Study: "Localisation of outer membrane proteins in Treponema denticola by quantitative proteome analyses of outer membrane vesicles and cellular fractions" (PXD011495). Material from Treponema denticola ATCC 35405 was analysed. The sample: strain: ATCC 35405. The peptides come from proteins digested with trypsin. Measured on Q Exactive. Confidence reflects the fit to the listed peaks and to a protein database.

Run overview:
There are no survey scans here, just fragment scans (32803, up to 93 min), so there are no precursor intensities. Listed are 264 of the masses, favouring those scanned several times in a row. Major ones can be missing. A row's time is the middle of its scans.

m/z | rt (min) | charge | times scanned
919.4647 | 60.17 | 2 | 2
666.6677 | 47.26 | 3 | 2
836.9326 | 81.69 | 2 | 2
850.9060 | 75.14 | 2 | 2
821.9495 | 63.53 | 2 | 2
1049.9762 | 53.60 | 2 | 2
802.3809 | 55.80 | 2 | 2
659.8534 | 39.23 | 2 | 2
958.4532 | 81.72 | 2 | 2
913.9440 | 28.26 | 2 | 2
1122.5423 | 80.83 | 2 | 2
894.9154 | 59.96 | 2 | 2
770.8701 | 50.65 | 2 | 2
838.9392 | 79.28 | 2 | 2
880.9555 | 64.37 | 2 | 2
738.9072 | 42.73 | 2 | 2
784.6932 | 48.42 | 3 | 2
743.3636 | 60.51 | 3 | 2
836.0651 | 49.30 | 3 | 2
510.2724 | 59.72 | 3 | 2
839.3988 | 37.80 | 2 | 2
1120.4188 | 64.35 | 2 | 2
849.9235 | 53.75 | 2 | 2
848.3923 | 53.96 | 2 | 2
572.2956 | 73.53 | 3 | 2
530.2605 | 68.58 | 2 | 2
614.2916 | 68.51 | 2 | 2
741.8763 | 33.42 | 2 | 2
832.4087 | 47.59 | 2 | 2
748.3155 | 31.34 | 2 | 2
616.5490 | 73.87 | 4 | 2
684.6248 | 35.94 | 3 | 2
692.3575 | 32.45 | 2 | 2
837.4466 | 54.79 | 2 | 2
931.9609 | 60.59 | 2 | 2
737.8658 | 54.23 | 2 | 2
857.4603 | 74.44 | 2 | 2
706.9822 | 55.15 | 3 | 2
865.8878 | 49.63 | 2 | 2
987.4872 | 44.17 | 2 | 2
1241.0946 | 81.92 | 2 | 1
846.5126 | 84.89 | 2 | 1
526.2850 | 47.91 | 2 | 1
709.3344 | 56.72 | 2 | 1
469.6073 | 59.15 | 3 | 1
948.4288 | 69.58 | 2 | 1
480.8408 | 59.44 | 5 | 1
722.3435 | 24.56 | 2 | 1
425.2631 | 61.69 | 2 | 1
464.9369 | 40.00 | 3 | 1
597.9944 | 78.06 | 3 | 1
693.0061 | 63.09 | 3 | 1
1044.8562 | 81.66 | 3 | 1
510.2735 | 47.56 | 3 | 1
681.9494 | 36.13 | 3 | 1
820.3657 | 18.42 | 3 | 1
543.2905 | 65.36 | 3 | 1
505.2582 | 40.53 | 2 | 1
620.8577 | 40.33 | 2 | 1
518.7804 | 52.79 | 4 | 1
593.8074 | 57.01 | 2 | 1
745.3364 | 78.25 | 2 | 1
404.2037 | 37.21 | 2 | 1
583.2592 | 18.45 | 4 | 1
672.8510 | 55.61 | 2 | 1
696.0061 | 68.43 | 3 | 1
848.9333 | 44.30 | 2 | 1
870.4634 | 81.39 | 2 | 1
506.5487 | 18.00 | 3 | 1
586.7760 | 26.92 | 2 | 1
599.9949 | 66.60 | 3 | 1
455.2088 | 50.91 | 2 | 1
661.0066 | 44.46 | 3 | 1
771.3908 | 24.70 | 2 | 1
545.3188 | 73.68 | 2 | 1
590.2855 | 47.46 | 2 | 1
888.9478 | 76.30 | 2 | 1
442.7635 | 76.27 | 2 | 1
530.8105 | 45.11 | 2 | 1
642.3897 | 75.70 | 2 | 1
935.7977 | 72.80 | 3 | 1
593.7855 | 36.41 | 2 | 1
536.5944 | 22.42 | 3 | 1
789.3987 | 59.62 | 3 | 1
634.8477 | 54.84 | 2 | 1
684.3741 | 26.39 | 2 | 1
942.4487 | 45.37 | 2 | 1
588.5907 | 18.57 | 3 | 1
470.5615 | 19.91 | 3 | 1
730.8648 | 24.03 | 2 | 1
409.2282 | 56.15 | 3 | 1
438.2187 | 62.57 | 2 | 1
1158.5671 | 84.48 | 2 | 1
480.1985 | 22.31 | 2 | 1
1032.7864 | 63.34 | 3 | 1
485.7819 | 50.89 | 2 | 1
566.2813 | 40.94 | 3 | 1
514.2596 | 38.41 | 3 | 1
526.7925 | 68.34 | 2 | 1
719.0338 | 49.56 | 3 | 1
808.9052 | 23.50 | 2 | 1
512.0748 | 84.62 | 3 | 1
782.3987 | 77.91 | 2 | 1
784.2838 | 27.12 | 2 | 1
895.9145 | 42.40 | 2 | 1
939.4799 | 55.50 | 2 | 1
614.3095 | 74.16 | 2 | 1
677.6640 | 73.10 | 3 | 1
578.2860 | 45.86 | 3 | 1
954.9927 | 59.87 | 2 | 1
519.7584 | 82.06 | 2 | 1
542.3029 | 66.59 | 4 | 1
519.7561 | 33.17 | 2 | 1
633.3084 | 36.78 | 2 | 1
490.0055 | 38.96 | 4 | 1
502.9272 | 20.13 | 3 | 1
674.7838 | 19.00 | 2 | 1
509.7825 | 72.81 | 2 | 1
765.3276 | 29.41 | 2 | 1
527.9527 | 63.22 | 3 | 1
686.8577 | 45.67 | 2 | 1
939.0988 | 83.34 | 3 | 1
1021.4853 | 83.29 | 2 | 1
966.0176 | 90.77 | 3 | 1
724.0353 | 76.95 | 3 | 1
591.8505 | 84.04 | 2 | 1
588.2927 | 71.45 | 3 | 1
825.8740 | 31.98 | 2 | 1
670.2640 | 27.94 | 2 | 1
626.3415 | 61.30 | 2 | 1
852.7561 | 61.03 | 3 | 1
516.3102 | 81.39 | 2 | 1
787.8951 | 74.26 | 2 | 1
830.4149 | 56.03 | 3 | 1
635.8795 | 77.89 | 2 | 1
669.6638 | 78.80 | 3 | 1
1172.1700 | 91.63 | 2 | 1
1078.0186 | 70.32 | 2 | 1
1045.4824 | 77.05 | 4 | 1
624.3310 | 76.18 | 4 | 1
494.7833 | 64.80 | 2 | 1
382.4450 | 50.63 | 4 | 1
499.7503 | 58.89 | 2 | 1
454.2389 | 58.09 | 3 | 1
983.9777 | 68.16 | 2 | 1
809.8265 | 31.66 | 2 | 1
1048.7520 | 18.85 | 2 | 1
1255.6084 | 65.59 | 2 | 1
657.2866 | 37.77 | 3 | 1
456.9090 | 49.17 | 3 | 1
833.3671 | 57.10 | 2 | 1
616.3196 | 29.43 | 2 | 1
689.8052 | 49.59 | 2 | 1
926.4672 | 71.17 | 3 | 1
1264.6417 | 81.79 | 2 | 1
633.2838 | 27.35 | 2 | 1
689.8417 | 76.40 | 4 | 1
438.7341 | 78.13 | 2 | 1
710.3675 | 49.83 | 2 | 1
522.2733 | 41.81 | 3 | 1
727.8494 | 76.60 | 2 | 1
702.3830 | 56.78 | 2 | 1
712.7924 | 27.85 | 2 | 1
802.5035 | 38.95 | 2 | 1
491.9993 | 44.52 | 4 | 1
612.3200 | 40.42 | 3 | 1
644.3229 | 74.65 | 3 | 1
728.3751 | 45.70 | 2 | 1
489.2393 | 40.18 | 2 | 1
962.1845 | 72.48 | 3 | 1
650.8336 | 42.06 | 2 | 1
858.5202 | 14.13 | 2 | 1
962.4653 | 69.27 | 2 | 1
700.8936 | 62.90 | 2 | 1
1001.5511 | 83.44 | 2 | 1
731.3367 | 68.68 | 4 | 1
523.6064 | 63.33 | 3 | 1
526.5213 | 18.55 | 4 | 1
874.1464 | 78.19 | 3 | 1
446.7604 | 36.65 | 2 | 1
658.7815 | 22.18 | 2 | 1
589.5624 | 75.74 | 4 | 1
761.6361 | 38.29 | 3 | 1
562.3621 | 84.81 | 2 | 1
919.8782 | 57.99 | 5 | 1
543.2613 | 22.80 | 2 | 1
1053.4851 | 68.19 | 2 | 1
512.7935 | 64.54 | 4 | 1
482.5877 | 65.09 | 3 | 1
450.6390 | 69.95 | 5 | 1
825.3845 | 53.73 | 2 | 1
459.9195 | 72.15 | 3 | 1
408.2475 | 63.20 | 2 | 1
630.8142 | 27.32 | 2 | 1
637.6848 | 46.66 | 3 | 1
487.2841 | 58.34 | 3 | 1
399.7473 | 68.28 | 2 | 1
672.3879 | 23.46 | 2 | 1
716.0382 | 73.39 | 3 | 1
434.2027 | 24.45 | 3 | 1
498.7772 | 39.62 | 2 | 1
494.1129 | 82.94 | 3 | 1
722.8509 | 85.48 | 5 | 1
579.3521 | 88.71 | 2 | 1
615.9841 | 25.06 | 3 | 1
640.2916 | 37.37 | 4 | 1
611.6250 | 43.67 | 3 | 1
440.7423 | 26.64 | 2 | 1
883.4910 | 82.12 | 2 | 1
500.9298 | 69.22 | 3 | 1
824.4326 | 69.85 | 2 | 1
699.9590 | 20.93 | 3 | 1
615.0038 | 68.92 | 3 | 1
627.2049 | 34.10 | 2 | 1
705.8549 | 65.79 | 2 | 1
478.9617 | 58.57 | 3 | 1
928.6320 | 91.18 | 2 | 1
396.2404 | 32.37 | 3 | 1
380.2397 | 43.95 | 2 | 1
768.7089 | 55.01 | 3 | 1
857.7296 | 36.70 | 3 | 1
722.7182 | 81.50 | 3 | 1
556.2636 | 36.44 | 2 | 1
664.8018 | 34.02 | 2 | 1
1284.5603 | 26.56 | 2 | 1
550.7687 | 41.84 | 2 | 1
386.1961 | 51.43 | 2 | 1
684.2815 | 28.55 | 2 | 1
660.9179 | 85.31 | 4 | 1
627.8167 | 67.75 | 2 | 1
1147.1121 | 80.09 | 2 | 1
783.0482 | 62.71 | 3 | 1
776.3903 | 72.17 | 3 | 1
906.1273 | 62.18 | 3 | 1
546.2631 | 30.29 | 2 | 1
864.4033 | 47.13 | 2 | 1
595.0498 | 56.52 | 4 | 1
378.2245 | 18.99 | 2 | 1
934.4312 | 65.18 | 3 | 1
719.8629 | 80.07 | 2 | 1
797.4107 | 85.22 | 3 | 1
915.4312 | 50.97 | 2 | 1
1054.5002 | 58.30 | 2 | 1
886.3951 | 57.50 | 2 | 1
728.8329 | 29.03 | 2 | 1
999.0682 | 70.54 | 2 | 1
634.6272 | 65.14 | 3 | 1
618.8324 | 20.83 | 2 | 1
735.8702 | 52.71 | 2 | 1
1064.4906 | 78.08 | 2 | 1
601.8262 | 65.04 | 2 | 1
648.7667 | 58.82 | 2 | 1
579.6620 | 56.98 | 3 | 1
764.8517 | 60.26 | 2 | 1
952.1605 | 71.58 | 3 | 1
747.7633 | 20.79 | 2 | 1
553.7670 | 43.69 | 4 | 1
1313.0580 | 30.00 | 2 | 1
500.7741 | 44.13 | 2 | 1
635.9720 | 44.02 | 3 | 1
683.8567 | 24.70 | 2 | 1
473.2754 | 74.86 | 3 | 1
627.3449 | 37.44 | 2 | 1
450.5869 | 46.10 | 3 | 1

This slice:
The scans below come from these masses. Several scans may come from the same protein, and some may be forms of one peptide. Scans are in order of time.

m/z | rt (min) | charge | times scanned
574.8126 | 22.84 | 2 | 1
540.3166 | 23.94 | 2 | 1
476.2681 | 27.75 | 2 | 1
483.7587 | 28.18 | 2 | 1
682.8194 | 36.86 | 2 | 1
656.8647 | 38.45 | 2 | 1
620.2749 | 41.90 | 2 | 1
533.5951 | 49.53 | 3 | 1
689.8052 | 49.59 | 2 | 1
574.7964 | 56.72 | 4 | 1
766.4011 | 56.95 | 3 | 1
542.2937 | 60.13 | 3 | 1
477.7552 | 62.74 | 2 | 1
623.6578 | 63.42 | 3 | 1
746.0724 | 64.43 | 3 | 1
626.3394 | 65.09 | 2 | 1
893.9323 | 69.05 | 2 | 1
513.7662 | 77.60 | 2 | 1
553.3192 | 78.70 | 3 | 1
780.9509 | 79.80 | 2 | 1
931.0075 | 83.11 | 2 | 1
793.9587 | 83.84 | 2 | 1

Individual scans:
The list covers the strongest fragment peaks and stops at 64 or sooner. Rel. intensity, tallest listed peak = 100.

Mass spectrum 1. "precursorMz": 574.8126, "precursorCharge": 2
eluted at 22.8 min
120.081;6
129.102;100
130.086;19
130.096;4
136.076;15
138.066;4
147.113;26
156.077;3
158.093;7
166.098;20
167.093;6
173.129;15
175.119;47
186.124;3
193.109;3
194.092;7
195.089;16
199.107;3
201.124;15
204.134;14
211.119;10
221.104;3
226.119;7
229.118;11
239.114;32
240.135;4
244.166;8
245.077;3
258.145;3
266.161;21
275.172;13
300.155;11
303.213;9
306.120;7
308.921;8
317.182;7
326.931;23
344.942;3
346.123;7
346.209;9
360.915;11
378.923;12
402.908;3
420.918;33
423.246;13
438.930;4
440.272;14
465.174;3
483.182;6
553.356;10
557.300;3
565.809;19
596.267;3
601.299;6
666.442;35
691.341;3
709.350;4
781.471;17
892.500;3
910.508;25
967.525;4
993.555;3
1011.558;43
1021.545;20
Assignments: 175.12 = y1 +R, 303.21 = y2 +K, 440.27 = y3 +H, 553.36 = y4 +I, 666.44 = y5 +L, 781.47 = y6 +D, 910.51 = y7 +E, 1011.56 = y8 +T, 239.11 = b2 +HT, 483.18 = b4 +ED, 596.27 = b5 +L, 709.35 = b6 +I, 158.09 = y1-NH3, 423.25 = y3-NH3, 892.50 = y7-H2O, 993.56 = y8-H2O, 221.10 = b2-H2O, 465.17 = b4-H2O, 691.34 = b6-H2O, 211.12 = a2, 565.81 = precursor-H2O 2+, 346.12 = TED internal
Assignment: HTEDLIHKR
Confidence: 99%
Source protein: DNA polymerase III subunit alpha (dnaE, Q73IZ1)

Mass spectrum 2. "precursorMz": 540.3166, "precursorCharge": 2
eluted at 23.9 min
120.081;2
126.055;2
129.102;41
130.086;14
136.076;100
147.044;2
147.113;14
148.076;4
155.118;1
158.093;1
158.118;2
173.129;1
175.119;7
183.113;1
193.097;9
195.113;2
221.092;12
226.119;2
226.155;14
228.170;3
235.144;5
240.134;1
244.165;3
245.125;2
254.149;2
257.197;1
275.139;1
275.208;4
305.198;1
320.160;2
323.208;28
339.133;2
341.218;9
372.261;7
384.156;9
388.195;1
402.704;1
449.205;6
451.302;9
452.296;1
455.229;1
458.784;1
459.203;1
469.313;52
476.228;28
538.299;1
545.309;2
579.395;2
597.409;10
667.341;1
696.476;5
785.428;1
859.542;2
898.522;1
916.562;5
Assignments: 147.11 = y1 +K, 275.21 = y2 +K, 372.26 = y3 +P, 469.31 = y4 +P, 597.41 = y5 +K, 696.48 = y6 +V, 859.54 = y7 +Y, 916.56 = y8 +G, 458.78 = y8 2+, 221.09 = b2 +YG, 384.16 = b3 +Y, 129.10 = y1-H2O, 130.09 = y1-NH3, 257.20 = y2-H2O, 451.30 = y4-H2O, 193.10 = a2, 195.11 = PP internal, 226.16 = KP internal, 228.17 = VK internal, 320.16 = GYV internal, 323.21 = KPP internal, 136.08 = imm(Y)
Assignment: YGYVKPPKK
Confidence: 99%
Source protein: Ion-translocating oxidoreductase complex subunit D (nqrB, Q73PG2)

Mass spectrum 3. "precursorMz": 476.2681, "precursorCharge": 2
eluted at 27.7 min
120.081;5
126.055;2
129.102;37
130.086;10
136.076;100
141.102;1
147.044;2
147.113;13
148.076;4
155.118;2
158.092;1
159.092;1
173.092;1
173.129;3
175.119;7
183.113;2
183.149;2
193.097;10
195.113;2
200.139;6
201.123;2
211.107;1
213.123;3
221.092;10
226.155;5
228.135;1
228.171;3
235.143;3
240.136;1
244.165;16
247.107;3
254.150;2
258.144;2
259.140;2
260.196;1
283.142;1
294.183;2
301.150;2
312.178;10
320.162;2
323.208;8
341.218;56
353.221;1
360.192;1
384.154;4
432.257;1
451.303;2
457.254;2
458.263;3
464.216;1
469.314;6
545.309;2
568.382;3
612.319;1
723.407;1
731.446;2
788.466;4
Compared with scan 2, the neutral mass is about 128.10 Da lighter. Recurring here: scan 2's b2, b3 and y1. Moved by the same mass: that scan's y3 to 244.17 (y2 here), y4 to 341.22 (y3 here), y5 to 469.31 (y4 here), y6 to 568.38 (y5 here), y7 to 731.45 (y6 here).
Assignments: 147.11 = y1 +K, 244.17 = y2 +P, 341.22 = y3 +P, 469.31 = y4 +K, 568.38 = y5 +V, 731.45 = y6 +Y, 788.47 = y7 +G, 221.09 = b2 +YG, 384.15 = b3 +Y, 129.10 = y1-H2O, 130.09 = y1-NH3, 226.16 = y2-H2O, 323.21 = y3-H2O, 451.30 = y4-H2O, 193.10 = a2, 195.11 = PP internal, 228.17 = VK internal, 320.16 = GYV internal, 136.08 = imm(Y)
Assignment: YGYVKPPK
Confidence: 99%
Source protein: Ion-translocating oxidoreductase complex subunit D (nqrB, Q73PG2)

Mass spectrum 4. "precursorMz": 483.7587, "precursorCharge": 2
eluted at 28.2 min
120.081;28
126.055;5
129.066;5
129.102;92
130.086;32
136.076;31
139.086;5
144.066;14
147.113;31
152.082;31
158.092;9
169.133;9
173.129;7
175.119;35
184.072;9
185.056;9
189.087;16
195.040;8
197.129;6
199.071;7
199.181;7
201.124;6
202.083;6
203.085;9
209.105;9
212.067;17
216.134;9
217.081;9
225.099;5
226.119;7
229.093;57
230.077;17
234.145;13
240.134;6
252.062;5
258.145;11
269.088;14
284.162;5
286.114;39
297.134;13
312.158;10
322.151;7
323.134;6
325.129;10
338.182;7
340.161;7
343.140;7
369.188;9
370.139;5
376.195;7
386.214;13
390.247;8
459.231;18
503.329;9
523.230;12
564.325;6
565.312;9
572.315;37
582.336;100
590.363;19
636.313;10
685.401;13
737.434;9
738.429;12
Assignments: 175.12 = y1 +R, 386.21 = y4 +GPG, 582.34 = y6 +PV, 738.43 = y8 +GV, 229.09 = b2 +NN, 286.11 = b3 +G, 158.09 = y1-NH3, 369.19 = y4-NH3, 565.31 = y6-NH3, 212.07 = b2-NH3, 269.09 = b3-NH3
Assignment: NNGVPVGPGR
Confidence: 75%
Runners-up: another sequence or form (25%)
Source protein: DNA polymerase III subunit alpha (dnaE, Q73IZ1), if the peptide is right

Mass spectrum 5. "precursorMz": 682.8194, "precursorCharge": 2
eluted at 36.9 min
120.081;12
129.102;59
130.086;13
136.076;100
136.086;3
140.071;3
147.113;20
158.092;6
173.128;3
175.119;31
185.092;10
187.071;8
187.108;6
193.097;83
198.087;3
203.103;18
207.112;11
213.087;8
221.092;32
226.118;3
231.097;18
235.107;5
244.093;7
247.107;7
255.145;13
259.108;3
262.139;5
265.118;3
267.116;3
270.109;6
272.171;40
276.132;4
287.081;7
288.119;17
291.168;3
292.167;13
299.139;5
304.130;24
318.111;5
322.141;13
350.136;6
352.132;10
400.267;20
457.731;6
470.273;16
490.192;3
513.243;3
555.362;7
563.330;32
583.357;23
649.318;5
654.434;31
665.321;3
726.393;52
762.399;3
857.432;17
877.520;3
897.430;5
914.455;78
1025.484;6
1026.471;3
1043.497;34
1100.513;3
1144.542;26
Assignments: 175.12 = y1 +R, 272.17 = y2 +P, 400.27 = y3 +K, 563.33 = y4 +Y, 726.39 = y5 +Y, 857.43 = y6 +M, 914.46 = y7 +G, 457.73 = y7 2+, 1043.50 = y8 +E, 1144.54 = y9 +T, 221.09 = b2 +GY, 322.14 = b3 +T, 158.09 = y1-NH3, 255.15 = y2-NH3, 897.43 = y7-NH3, 1025.48 = y8-H2O, 1026.47 = y8-NH3, 513.24 = y8-H2O 2+, 304.13 = b3-H2O, 490.19 = b5-H2O, 193.10 = a2, 187.07 = EG internal, 203.10 = TE-CO internal, 213.09 = TE-H2O internal, 231.10 = TE internal, 247.11 = YT-H2O internal, 265.12 = YT internal, 270.11 = TEG-H2O internal, 288.12 = TEG internal, 292.17 = YK internal, 318.11 = EGM internal, 352.13 = GMY internal, 136.08 = imm(Y)
Assignment: GYTEGMYYKPR
Confidence: 99%
Source protein: DNA polymerase III subunit alpha (dnaE, Q73IZ1)

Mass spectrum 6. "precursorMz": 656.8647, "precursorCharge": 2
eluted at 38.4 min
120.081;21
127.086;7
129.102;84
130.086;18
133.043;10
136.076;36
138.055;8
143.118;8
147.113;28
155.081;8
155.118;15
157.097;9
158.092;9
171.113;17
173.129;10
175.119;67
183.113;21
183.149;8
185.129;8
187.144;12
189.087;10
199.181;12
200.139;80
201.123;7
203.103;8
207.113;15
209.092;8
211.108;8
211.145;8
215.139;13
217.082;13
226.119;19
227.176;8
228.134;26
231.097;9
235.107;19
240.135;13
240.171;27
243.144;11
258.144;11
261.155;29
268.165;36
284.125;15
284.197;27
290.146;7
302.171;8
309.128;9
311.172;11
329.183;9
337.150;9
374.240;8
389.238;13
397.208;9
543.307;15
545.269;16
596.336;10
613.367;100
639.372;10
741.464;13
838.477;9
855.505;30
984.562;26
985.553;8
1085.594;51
Assignments: 175.12 = y1 +R, 290.15 = y2 +D, 613.37 = y5 +PLL, 741.46 = y6 +K, 855.51 = y7 +N, 1085.59 = y9 +TE, 543.31 = y9 2+, 228.13 = b2 +NL, 329.18 = b3 +T, 158.09 = y1-NH3, 596.34 = y5-NH3, 838.48 = y7-NH3, 211.11 = b2-NH3, 311.17 = b3-H2O, 200.14 = a2
Assignment: NLTENKPLLDR
Confidence: 99%
Source protein: Phospholipase C/D domain-containing protein (TDE_1263, Q73N92)

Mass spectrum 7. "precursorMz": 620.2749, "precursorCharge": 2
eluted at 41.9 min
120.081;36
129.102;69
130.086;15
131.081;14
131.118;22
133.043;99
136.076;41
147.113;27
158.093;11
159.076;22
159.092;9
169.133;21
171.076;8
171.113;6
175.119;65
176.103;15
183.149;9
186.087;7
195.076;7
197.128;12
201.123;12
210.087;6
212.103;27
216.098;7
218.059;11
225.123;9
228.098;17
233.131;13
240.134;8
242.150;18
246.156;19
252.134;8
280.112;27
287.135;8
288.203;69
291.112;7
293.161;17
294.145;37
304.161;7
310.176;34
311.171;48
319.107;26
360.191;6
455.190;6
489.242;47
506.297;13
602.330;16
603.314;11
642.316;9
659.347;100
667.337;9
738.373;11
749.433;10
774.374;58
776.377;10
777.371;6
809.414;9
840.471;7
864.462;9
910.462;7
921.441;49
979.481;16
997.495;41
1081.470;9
Assignments: 175.12 = y1 +R, 304.16 = y2 +E, 489.24 = y4 +GQ, 602.33 = y5 +L, 659.35 = y6 +G, 774.37 = y7 +D, 921.44 = y8 +F, 1081.47 = y9 +C(+57.02), 159.08 = b2 +TG, 319.11 = b3 +C(+57.02), 158.09 = y1-NH3, 287.14 = y2-NH3, 642.32 = y6-NH3, 131.08 = a2, 291.11 = a3, 120.08 = imm(F), 133.04 = imm(C(cam))
Assignment: TGC(+57.02)FDGLGQER
Confidence: 99%
Source protein: DNA polymerase III subunit alpha (dnaE, Q73IZ1)

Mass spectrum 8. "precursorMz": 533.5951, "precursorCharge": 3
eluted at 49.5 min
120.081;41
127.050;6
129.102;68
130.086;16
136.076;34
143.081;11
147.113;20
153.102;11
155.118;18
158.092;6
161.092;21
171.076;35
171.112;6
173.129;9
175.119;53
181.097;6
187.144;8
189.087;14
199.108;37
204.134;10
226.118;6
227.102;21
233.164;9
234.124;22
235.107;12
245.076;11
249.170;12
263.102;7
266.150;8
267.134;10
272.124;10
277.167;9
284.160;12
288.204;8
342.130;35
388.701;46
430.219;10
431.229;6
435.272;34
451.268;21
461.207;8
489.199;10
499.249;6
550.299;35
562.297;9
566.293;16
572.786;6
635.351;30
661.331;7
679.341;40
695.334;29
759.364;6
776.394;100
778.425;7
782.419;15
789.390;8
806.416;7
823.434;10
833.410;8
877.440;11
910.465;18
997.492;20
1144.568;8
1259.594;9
Assignments: 175.12 = y1 +R, 288.20 = y2 +I, 451.27 = y3 +Y, 566.29 = y4 +D, 695.33 = y5 +E, 823.43 = y6 +K, 910.47 = y7 +S, 997.49 = y8 +S, 499.25 = y8 2+, 1144.57 = y9 +F, 572.79 = y9 2+, 1259.59 = y10 +D, 158.09 = y1-NH3, 806.42 = y6-NH3, 342.13 = PED internal, 489.20 = PEDF internal, 120.08 = imm(F), 136.08 = imm(Y)
Assignment: IPEDFSSKEDYIR
Confidence: 99%
Source protein: DNA polymerase III subunit alpha (dnaE, Q73IZ1)

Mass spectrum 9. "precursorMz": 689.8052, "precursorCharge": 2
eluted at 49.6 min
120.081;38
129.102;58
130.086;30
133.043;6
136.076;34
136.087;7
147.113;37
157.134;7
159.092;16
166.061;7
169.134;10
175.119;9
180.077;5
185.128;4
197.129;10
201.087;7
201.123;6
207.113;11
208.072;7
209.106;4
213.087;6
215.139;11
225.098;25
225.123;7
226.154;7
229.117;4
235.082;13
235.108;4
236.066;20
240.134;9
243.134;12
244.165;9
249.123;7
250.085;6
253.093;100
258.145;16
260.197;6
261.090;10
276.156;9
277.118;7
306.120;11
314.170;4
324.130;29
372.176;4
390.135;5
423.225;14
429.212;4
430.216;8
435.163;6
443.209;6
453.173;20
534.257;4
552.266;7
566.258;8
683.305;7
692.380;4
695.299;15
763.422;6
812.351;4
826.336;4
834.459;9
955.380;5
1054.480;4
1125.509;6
Assignments: 147.11 = y1 +K, 276.16 = y2 +E, 423.23 = y3 +F, 552.27 = y4 +E, 683.31 = y5 +M, 812.35 = y6 +E, 1054.48 = y8 +EI, 1125.51 = y9 +A, 253.09 = b2 +DH, 324.13 = b3 +A, 453.17 = b4 +E, 566.26 = b5 +I, 695.30 = b6 +E, 826.34 = b7 +M, 955.38 = b8 +E, 129.10 = y1-H2O, 130.09 = y1-NH3, 258.15 = y2-H2O, 534.26 = y4-H2O, 235.08 = b2-H2O, 306.12 = b3-H2O, 435.16 = b4-H2O, 225.10 = a2, 201.09 = AE internal, 215.14 = EI-CO internal, 225.12 = EI-H2O internal, 243.13 = EI internal, 249.12 = EF-CO internal, 261.09 = EM internal, 277.12 = EF internal, 314.17 = AEI internal, 372.18 = EIE internal, 390.14 = EME internal, 120.08 = imm(F)
Assignment: DHAEIEMEFEK at M+1
Confidence: 99%
Source protein: Phospholipase C/D domain-containing protein (TDE_1263, Q73N92)

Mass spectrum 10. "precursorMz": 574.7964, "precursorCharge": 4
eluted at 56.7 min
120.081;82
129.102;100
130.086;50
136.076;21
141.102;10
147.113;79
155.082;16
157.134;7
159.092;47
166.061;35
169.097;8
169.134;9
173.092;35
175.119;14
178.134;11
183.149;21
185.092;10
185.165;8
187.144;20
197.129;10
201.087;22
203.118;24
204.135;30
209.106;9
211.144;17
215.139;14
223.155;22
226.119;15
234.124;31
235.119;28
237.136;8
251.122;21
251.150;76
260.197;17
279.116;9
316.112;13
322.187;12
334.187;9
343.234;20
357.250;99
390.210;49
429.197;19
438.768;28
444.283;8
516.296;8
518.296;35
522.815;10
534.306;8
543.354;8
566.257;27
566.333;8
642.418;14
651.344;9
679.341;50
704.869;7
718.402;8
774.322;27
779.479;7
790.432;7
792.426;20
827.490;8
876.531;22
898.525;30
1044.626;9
Assignments: 147.11 = y1 +K, 343.23 = y3 +PV, 444.28 = y4 +T, 543.35 = y5 +V, 642.42 = y6 +V, 779.48 = y7 +H, 876.53 = y8 +P, 438.77 = y8 2+, 1044.63 = y10 +PA, 522.82 = y10 2+, 566.33 = y11 2+ +S, 201.09 = b2 +AE, 774.32 = b7, 129.10 = y1-H2O, 130.09 = y1-NH3, 173.09 = a2, 334.19 = PHV internal, 534.31 = PHVVT internal, 120.08 = imm(F)
Assignment: AESDKNEIFMSPAPHVVTPVK
Confidence: 99%
Source protein: Ion-translocating oxidoreductase complex subunit D (nqrB, Q73PG2)

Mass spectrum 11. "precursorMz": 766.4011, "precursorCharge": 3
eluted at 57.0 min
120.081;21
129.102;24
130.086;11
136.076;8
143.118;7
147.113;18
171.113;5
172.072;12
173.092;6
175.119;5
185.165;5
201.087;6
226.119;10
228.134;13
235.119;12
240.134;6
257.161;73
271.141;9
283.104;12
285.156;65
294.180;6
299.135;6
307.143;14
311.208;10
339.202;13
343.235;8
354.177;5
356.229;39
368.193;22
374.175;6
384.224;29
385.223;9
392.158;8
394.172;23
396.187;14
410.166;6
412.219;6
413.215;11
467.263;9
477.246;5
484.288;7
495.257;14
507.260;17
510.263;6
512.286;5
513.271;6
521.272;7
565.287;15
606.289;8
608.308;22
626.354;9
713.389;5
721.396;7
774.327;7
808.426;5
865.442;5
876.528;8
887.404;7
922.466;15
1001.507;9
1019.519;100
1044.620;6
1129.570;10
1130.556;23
Assignments: 147.11 = y1 +K, 343.24 = y3 +PV, 876.53 = y8, 1044.62 = y10 +PA, 201.09 = b2 +AE, 774.33 = b7, 887.40 = b8 +I, 129.10 = y1-H2O, 130.09 = y1-NH3, 173.09 = a2, 120.08 = imm(F)
Assignment: AESDKNEIFMSPAPHVVTPVK at M+1
Confidence: 70%
Runners-up: another sequence or form (30%)
Source protein: Ion-translocating oxidoreductase complex subunit D (nqrB, Q73PG2), if the peptide is right

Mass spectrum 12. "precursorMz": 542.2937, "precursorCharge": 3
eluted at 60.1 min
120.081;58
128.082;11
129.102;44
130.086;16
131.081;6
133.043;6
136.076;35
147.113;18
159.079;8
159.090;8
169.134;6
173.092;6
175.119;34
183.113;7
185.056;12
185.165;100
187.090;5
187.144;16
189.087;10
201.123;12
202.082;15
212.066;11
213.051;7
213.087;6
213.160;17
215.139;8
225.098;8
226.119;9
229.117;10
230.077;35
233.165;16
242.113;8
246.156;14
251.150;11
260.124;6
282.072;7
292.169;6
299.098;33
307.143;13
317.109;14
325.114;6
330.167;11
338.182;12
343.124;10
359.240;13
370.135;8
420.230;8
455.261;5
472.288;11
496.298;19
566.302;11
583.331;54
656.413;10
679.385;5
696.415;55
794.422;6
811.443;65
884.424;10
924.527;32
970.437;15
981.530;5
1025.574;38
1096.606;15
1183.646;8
Assignments: 175.12 = y1 +R, 246.16 = y2 +A, 359.24 = y3 +L, 496.30 = y4 +H, 583.33 = y5 +S, 292.17 = y5 2+, 696.42 = y6 +I, 811.44 = y7 +D, 924.53 = y8 +L, 1025.57 = y9 +T, 1096.61 = y10 +A, 1183.65 = y11 +S, 213.16 = b2 +VI, 566.30 = y5-NH3, 679.39 = y6-NH3, 794.42 = y7-NH3, 185.17 = a2, 173.09 = AT internal, 183.11 = IS-H2O internal, 187.14 = TL-CO internal, 201.12 = IS internal, 202.08 = NS internal, 215.14 = TL internal, 225.10 = SH internal, 229.12 = ID internal, 230.08 = DN internal, 242.11 = SAT-H2O internal, 251.15 = HL internal, 260.12 = SAT internal, 299.10 = DNS-H2O internal, 317.11 = DNS internal, 330.17 = TLD internal, 338.18 = ISH internal
Assignment: VIDNSATLDISHLAR
Confidence: 99%
Source protein: DNA polymerase III subunit alpha (dnaE, Q73IZ1)

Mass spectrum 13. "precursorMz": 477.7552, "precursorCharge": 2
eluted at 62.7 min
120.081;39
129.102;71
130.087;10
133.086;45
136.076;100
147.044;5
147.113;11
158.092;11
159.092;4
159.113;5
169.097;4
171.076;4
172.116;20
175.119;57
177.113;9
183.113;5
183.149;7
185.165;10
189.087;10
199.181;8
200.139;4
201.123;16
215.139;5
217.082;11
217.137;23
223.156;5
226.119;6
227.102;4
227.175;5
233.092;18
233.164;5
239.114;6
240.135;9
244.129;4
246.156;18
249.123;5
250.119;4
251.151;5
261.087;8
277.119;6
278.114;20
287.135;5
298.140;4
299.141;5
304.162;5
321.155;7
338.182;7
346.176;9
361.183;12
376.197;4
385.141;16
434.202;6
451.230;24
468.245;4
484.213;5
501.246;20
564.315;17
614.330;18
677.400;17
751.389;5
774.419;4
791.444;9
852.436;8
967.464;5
Assignments: 175.12 = y1 +R, 304.16 = y2 +E, 451.23 = y3 +F, 564.32 = y4 +L, 677.40 = y5 +L, 791.44 = y6 +N, 278.11 = b2 +YN, 158.09 = y1-NH3, 287.14 = y2-NH3, 434.20 = y3-NH3, 774.42 = y6-NH3, 261.09 = b2-NH3, 250.12 = a2, 120.08 = imm(F), 136.08 = imm(Y)
Assignment: YNLLFER
Confidence: 99%
Source protein: DNA polymerase III subunit alpha (dnaE, Q73IZ1)

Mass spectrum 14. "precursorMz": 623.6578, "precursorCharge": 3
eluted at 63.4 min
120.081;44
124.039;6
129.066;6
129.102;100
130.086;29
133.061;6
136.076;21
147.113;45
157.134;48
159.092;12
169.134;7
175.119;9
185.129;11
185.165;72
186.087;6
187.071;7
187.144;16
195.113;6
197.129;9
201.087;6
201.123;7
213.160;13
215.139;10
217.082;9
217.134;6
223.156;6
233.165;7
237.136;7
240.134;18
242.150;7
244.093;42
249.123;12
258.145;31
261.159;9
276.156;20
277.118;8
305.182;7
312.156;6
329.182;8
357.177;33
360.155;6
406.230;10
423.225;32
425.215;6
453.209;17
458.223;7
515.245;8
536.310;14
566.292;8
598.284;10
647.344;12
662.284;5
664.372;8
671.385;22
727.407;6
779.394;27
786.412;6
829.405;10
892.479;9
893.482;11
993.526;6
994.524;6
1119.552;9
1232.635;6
Assignments: 147.11 = y1 +K, 305.18 = y3 +SA, 406.23 = y4 +T, 1119.55 = y10, 1232.64 = y11 +I, 185.13 = b2 +AL, 129.10 = y1-H2O, 130.09 = y1-NH3, 201.12 = y2-NH3, 157.13 = a2
Assignment: ALSEVHIELDENITSAK
Confidence: 85%
Runners-up: another sequence or form (15%)
Source protein: DNA polymerase III subunit alpha (dnaE, Q73IZ1)

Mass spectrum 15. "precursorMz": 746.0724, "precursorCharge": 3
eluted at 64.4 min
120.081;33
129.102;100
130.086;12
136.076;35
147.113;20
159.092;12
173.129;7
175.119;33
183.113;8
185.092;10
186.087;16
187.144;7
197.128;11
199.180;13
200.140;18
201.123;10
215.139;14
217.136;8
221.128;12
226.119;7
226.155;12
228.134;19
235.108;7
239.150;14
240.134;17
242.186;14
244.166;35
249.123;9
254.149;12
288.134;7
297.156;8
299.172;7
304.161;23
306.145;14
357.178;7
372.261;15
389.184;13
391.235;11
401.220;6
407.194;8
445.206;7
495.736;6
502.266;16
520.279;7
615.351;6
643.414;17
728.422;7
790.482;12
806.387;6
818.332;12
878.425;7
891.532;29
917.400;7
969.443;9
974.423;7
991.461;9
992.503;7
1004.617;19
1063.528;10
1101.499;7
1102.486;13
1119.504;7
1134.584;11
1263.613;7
Assignments: 147.11 = y1 +K, 244.17 = y2 +P, 372.26 = y3 +K, 643.41 = y6 +GTL, 790.48 = y7 +F, 891.53 = y8 +T, 1004.62 = y9 +I, 1119.50 = b10, 129.10 = y1-H2O, 130.09 = y1-NH3, 226.16 = y2-H2O, 239.15 = b2-H2O, 240.13 = b2-NH3, 120.08 = b2-H2O 2+, 818.33 = b7-NH3, 917.40 = b8-NH3, 974.42 = b9-NH3, 1101.50 = b10-H2O, 1102.49 = b10-NH3, 288.13 = TFG-H2O internal, 299.17 = GQI internal, 306.15 = TFG internal, 407.19 = TFGT internal, 136.08 = imm(Y)
Assignment: QKYGDENVGQIITFGTLKPK
Confidence: 90%
Source protein: DNA polymerase III subunit alpha (dnaE, Q73IZ1)

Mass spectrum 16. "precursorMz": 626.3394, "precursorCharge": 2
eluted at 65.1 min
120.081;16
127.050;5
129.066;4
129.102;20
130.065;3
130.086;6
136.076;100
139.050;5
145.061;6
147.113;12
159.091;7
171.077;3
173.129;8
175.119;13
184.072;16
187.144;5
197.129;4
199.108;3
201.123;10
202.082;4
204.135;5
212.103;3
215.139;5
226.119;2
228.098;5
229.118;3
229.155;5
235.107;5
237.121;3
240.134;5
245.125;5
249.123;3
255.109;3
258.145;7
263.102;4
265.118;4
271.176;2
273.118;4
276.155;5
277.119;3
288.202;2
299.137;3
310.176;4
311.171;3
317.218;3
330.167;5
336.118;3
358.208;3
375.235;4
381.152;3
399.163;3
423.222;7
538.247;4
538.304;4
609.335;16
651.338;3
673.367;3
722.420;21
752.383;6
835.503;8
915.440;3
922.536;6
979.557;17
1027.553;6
Assignments: 175.12 = y1 +R, 288.20 = y2 +L, 375.24 = y3 +S, 538.30 = y4 +Y, 609.34 = y5 +A, 722.42 = y6 +L, 835.50 = y7 +I, 922.54 = y8 +S, 979.56 = y9 +G, 145.06 = b2 +GS, 202.08 = b3 +G, 273.12 = b4 +A, 271.18 = y2-NH3, 358.21 = y3-NH3, 127.05 = b2-H2O, 184.07 = b3-H2O, 255.11 = b4-H2O, 399.16 = b6-H2O, 245.13 = a4, 129.07 = GA internal, 173.13 = SI-CO internal, 201.12 = SI internal, 235.11 = AY internal, 240.13 = GSI-H2O internal, 258.15 = GSI internal, 136.08 = imm(Y)
Assignment: GSGAGSILAYSLR
Confidence: 99%
Source protein: DNA polymerase III subunit alpha (dnaE, Q73IZ1)

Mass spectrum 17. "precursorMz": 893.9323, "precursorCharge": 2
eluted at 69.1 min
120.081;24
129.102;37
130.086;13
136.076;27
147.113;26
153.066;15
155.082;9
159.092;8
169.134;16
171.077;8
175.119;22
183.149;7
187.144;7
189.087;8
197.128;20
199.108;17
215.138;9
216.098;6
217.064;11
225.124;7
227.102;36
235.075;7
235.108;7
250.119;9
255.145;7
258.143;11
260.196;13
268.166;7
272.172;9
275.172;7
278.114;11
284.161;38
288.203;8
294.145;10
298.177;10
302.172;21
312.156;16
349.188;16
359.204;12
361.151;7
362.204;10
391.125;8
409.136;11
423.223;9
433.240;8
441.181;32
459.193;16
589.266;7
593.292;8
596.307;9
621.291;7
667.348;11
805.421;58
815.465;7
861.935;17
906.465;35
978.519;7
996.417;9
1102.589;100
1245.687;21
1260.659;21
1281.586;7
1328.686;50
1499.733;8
Assignments: 147.11 = y1 +K, 275.17 = y2 +Q, 362.20 = y3 +S, 433.24 = y4 +A, 596.31 = y5 +Y, 667.35 = y6 +A, 189.09 = b2 +ST, 302.17 = b3 +L, 129.10 = y1-H2O, 130.09 = y1-NH3, 258.14 = y2-NH3, 171.08 = b2-H2O, 284.16 = b3-H2O, 136.08 = imm(Y)
Assignment: STLMVNMDGAVAYASQK at M+1
Confidence: 99%
Source protein: DNA polymerase III subunit alpha (dnaE, Q73IZ1)

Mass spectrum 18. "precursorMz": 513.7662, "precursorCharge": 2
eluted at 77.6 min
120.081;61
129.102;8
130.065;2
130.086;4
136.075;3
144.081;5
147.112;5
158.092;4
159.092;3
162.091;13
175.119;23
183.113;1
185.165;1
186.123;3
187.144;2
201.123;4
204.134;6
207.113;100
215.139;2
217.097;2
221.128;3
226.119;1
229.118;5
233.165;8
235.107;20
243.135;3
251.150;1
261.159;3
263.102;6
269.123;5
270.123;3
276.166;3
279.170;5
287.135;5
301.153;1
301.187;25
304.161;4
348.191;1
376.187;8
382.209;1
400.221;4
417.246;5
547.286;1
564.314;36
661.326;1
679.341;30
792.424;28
Assignments: 175.12 = y1 +R, 304.16 = y2 +E, 417.25 = y3 +L, 564.31 = y4 +F, 679.34 = y5 +D, 792.42 = y6 +I, 235.11 = b2 +SF, 348.19 = b3 +I, 158.09 = y1-NH3, 287.14 = y2-NH3, 400.22 = y3-NH3, 547.29 = y4-NH3, 661.33 = y5-H2O, 217.10 = b2-H2O, 207.11 = a2, 201.12 = ID-CO internal, 215.14 = LE-CO internal, 229.12 = ID internal, 233.17 = FI-CO internal, 243.14 = LE internal, 261.16 = FI internal, 263.10 = DF internal, 376.19 = FID internal, 120.08 = imm(F)
Assignment: SFIDFLER
Confidence: 99%
Source protein: DNA polymerase III subunit alpha (dnaE, Q73IZ1)

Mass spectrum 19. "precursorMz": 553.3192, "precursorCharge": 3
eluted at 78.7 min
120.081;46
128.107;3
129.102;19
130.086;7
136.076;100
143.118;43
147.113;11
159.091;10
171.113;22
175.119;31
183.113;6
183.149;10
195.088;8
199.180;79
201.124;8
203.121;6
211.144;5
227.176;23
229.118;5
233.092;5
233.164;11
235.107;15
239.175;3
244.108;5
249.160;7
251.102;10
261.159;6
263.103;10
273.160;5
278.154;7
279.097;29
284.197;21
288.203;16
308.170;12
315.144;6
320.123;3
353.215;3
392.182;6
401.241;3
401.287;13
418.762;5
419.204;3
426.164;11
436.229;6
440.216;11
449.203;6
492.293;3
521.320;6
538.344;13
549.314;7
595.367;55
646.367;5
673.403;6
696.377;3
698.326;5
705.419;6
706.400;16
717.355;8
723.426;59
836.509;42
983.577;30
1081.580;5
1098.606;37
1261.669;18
Assignments: 175.12 = y1 +R, 288.20 = y2 +I, 401.29 = y3 +I, 538.34 = y4 +H, 595.37 = y5 +G, 723.43 = y6 +Q, 836.51 = y7 +L, 418.76 = y7 2+, 983.58 = y8 +F, 492.29 = y8 2+, 1098.61 = y9 +D, 1261.67 = y10 +Y, 227.18 = b2 +IL, 284.20 = b3 +G, 521.32 = y4-NH3, 706.40 = y6-NH3, 1081.58 = y9-NH3, 199.18 = a2, 143.12 = LG-CO internal, 171.11 = LG internal, 195.09 = GH internal, 233.16 = FL-CO internal, 235.11 = DF-CO internal, 251.10 = YD-CO internal, 261.16 = FL internal, 263.10 = DF internal, 279.10 = YD internal, 308.17 = GHI internal, 392.18 = LYD internal, 426.16 = YDF internal, 436.23 = LQGH internal, 449.20 = GLYD internal, 120.08 = imm(F), 136.08 = imm(Y)
Assignment: ILGLYDFLQGHIIR
Confidence: 99%
Source protein: Phospholipase C/D domain-containing protein (TDE_1263, Q73N92)

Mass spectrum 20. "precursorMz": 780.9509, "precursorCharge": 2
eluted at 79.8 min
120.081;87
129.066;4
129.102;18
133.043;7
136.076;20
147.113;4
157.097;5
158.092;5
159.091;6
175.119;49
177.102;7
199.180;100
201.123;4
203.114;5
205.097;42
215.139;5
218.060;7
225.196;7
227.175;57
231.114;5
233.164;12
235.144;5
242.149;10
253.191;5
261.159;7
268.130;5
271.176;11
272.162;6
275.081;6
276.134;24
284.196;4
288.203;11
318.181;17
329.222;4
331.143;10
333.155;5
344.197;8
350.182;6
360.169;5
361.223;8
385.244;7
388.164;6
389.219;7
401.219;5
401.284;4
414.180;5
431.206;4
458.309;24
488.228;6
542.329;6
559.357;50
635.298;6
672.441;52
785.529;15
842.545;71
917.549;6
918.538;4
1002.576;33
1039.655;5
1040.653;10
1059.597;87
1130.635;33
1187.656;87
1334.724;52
Assignments: 175.12 = y1 +R, 288.20 = y2 +I, 401.28 = y3 +L, 458.31 = y4 +G, 559.36 = y5 +T, 672.44 = y6 +I, 785.53 = y7 +L, 842.55 = y8 +G, 1002.58 = y9 +C(+57.02), 1059.60 = y10 +G, 1130.64 = y11 +A, 1187.66 = y12 +G, 1334.72 = y13 +F, 227.18 = b2 +LL, 158.09 = y1-NH3, 271.18 = y2-NH3, 542.33 = y5-NH3, 199.18 = a2, 129.07 = GA internal, 177.10 = FG-CO internal, 205.10 = FG internal, 215.14 = IT internal, 218.06 = GC(+57.02) internal, 233.16 = LF-CO internal, 261.16 = LF internal, 272.16 = ITG internal, 275.08 = GC(+57.02)G internal, 276.13 = FGA internal, 284.20 = GLI internal, 318.18 = LFG internal, 331.14 = C(+57.02)GL internal, 333.16 = FGAG internal, 385.24 = GLIT internal, 388.16 = GC(+57.02)GL internal, 389.22 = LFGA internal, 120.08 = imm(F), 133.04 = imm(C(cam))
Assignment: LLFGAGC(+57.02)GLITGLIR
Confidence: 99%
Source protein: Ion-translocating oxidoreductase complex subunit D (nqrB, Q73PG2)

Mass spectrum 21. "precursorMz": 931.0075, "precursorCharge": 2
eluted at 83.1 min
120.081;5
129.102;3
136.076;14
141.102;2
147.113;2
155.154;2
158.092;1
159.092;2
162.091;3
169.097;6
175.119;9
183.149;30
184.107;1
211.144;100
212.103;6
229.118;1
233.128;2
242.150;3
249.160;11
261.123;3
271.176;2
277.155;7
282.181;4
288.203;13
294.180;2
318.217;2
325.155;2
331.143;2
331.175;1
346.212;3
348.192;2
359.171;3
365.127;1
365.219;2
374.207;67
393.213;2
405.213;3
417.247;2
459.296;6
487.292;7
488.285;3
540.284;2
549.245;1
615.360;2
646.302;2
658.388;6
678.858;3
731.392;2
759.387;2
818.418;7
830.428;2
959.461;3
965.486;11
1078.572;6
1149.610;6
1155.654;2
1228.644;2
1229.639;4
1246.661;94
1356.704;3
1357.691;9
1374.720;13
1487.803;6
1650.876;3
Assignments: no assignments
Assignment: unidentified

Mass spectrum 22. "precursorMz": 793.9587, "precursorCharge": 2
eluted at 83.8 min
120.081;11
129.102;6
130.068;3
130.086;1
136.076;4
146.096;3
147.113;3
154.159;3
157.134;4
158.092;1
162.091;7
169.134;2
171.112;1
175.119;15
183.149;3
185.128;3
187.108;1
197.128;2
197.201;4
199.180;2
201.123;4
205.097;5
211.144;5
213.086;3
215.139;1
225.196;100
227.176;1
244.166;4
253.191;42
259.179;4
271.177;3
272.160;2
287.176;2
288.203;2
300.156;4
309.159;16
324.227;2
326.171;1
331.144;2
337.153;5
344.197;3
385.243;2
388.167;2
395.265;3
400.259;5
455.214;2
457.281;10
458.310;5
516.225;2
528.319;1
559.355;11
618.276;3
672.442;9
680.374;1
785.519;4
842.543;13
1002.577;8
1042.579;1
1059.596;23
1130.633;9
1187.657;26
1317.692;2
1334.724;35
Relative to scan 20, this peptide measures about 26.02 Da heavier. The peaks in common include scan 20's y6, y7, y8, y9, y10, y11, y12 and y13. Moved by the same mass: that scan's b2 to 253.19.
Assignments: 175.12 = y1 +R, 288.20 = y2 +I, 458.31 = y4 +GL, 559.36 = y5 +T, 672.44 = y6 +I, 785.52 = y7 +L, 842.54 = y8 +G, 1002.58 = y9 +C(+57.02), 1059.60 = y10 +G, 1130.63 = y11 +A, 1187.66 = y12 +G, 1334.72 = y13 +F, 253.19 = b2 +(+26.02)-LL, 400.26 = b3 +F, 457.28 = b4 +G, 528.32 = b5 +A, 158.09 = y1-NH3, 271.18 = y2-NH3, 1042.58 = y10-NH3, 1317.69 = y13-NH3, 225.20 = a2, 171.11 = GL internal, 197.13 = IT-H2O internal, 199.18 = LI-CO internal, 205.10 = FG internal, 215.14 = IT internal, 227.18 = LI internal, 272.16 = ITG internal, 331.14 = C(+57.02)GL internal, 385.24 = GLIT internal, 388.17 = GC(+57.02)GL internal, 120.08 = imm(F)
Assignment: (+26.02)-LLFGAGC(+57.02)GLITGLIR
Confidence: 80%
Runners-up: another sequence or form (20%)
Source protein: Ion-translocating oxidoreductase complex subunit D (nqrB, Q73PG2), if the peptide is right

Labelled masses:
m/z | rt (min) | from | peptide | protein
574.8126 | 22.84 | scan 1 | HTEDLIHKR | dnaE
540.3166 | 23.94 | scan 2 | YGYVKPPKK | nqrB
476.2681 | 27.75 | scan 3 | YGYVKPPK | nqrB
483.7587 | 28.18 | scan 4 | NNGVPVGPGR (uncertain) | dnaE, if the peptide is right
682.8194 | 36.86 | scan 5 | GYTEGMYYKPR | dnaE
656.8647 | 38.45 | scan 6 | NLTENKPLLDR | Phospholipase C/D domain-containing protein (Q73N92)
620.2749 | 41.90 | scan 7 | TGC(+57.02)FDGLGQER | dnaE
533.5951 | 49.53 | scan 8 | IPEDFSSKEDYIR | dnaE
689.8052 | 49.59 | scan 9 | DHAEIEMEFEK at M+1 | Phospholipase C/D domain-containing protein (Q73N92)
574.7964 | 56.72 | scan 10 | AESDKNEIFMSPAPHVVTPVK | nqrB
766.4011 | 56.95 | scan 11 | AESDKNEIFMSPAPHVVTPVK at M+1 (uncertain) | nqrB, if the peptide is right
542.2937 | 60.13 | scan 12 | VIDNSATLDISHLAR | dnaE
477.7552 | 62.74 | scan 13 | YNLLFER | dnaE
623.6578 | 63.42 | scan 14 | ALSEVHIELDENITSAK | dnaE
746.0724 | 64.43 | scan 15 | QKYGDENVGQIITFGTLKPK | dnaE
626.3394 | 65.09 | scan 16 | GSGAGSILAYSLR | dnaE
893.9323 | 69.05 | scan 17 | STLMVNMDGAVAYASQK at M+1 | dnaE
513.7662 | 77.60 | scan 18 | SFIDFLER | dnaE
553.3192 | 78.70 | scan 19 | ILGLYDFLQGHIIR | Phospholipase C/D domain-containing protein (Q73N92)
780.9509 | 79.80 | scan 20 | LLFGAGC(+57.02)GLITGLIR | nqrB
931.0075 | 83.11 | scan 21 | not assigned | -
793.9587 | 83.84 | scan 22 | (+26.02)-LLFGAGC(+57.02)GLITGLIR (uncertain) | nqrB, if the peptide is right

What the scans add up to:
- Scans 1, 5, 7, 8, 12, 13, 14, 15, 16, 17 and 18: 11 peptides of DNA polymerase III subunit alpha (dnaE, Q73IZ1). These scans cover residues 111-121, 290-302, 362-374, 383-389, 419-438, 571-579, 856-863, 880-907, 966-980 and 1072-1088 of its 1149 residues. Scan 4 may belong here too.
- Scans 2, 3, 10 and 20: 4 peptides of Ion-translocating oxidoreductase complex subunit D (nqrB, Q73PG2). These scans cover residues 2-22, 279-293 and 324-332 of its 338 residues. Scans 11 and 22 may belong here too.
- Scans 6, 9 and 19: 3 peptides of Phospholipase C/D domain-containing protein (TDE_1263, Q73N92). These scans cover residues 100-110, 186-199 and 234-244 of its 250 residues.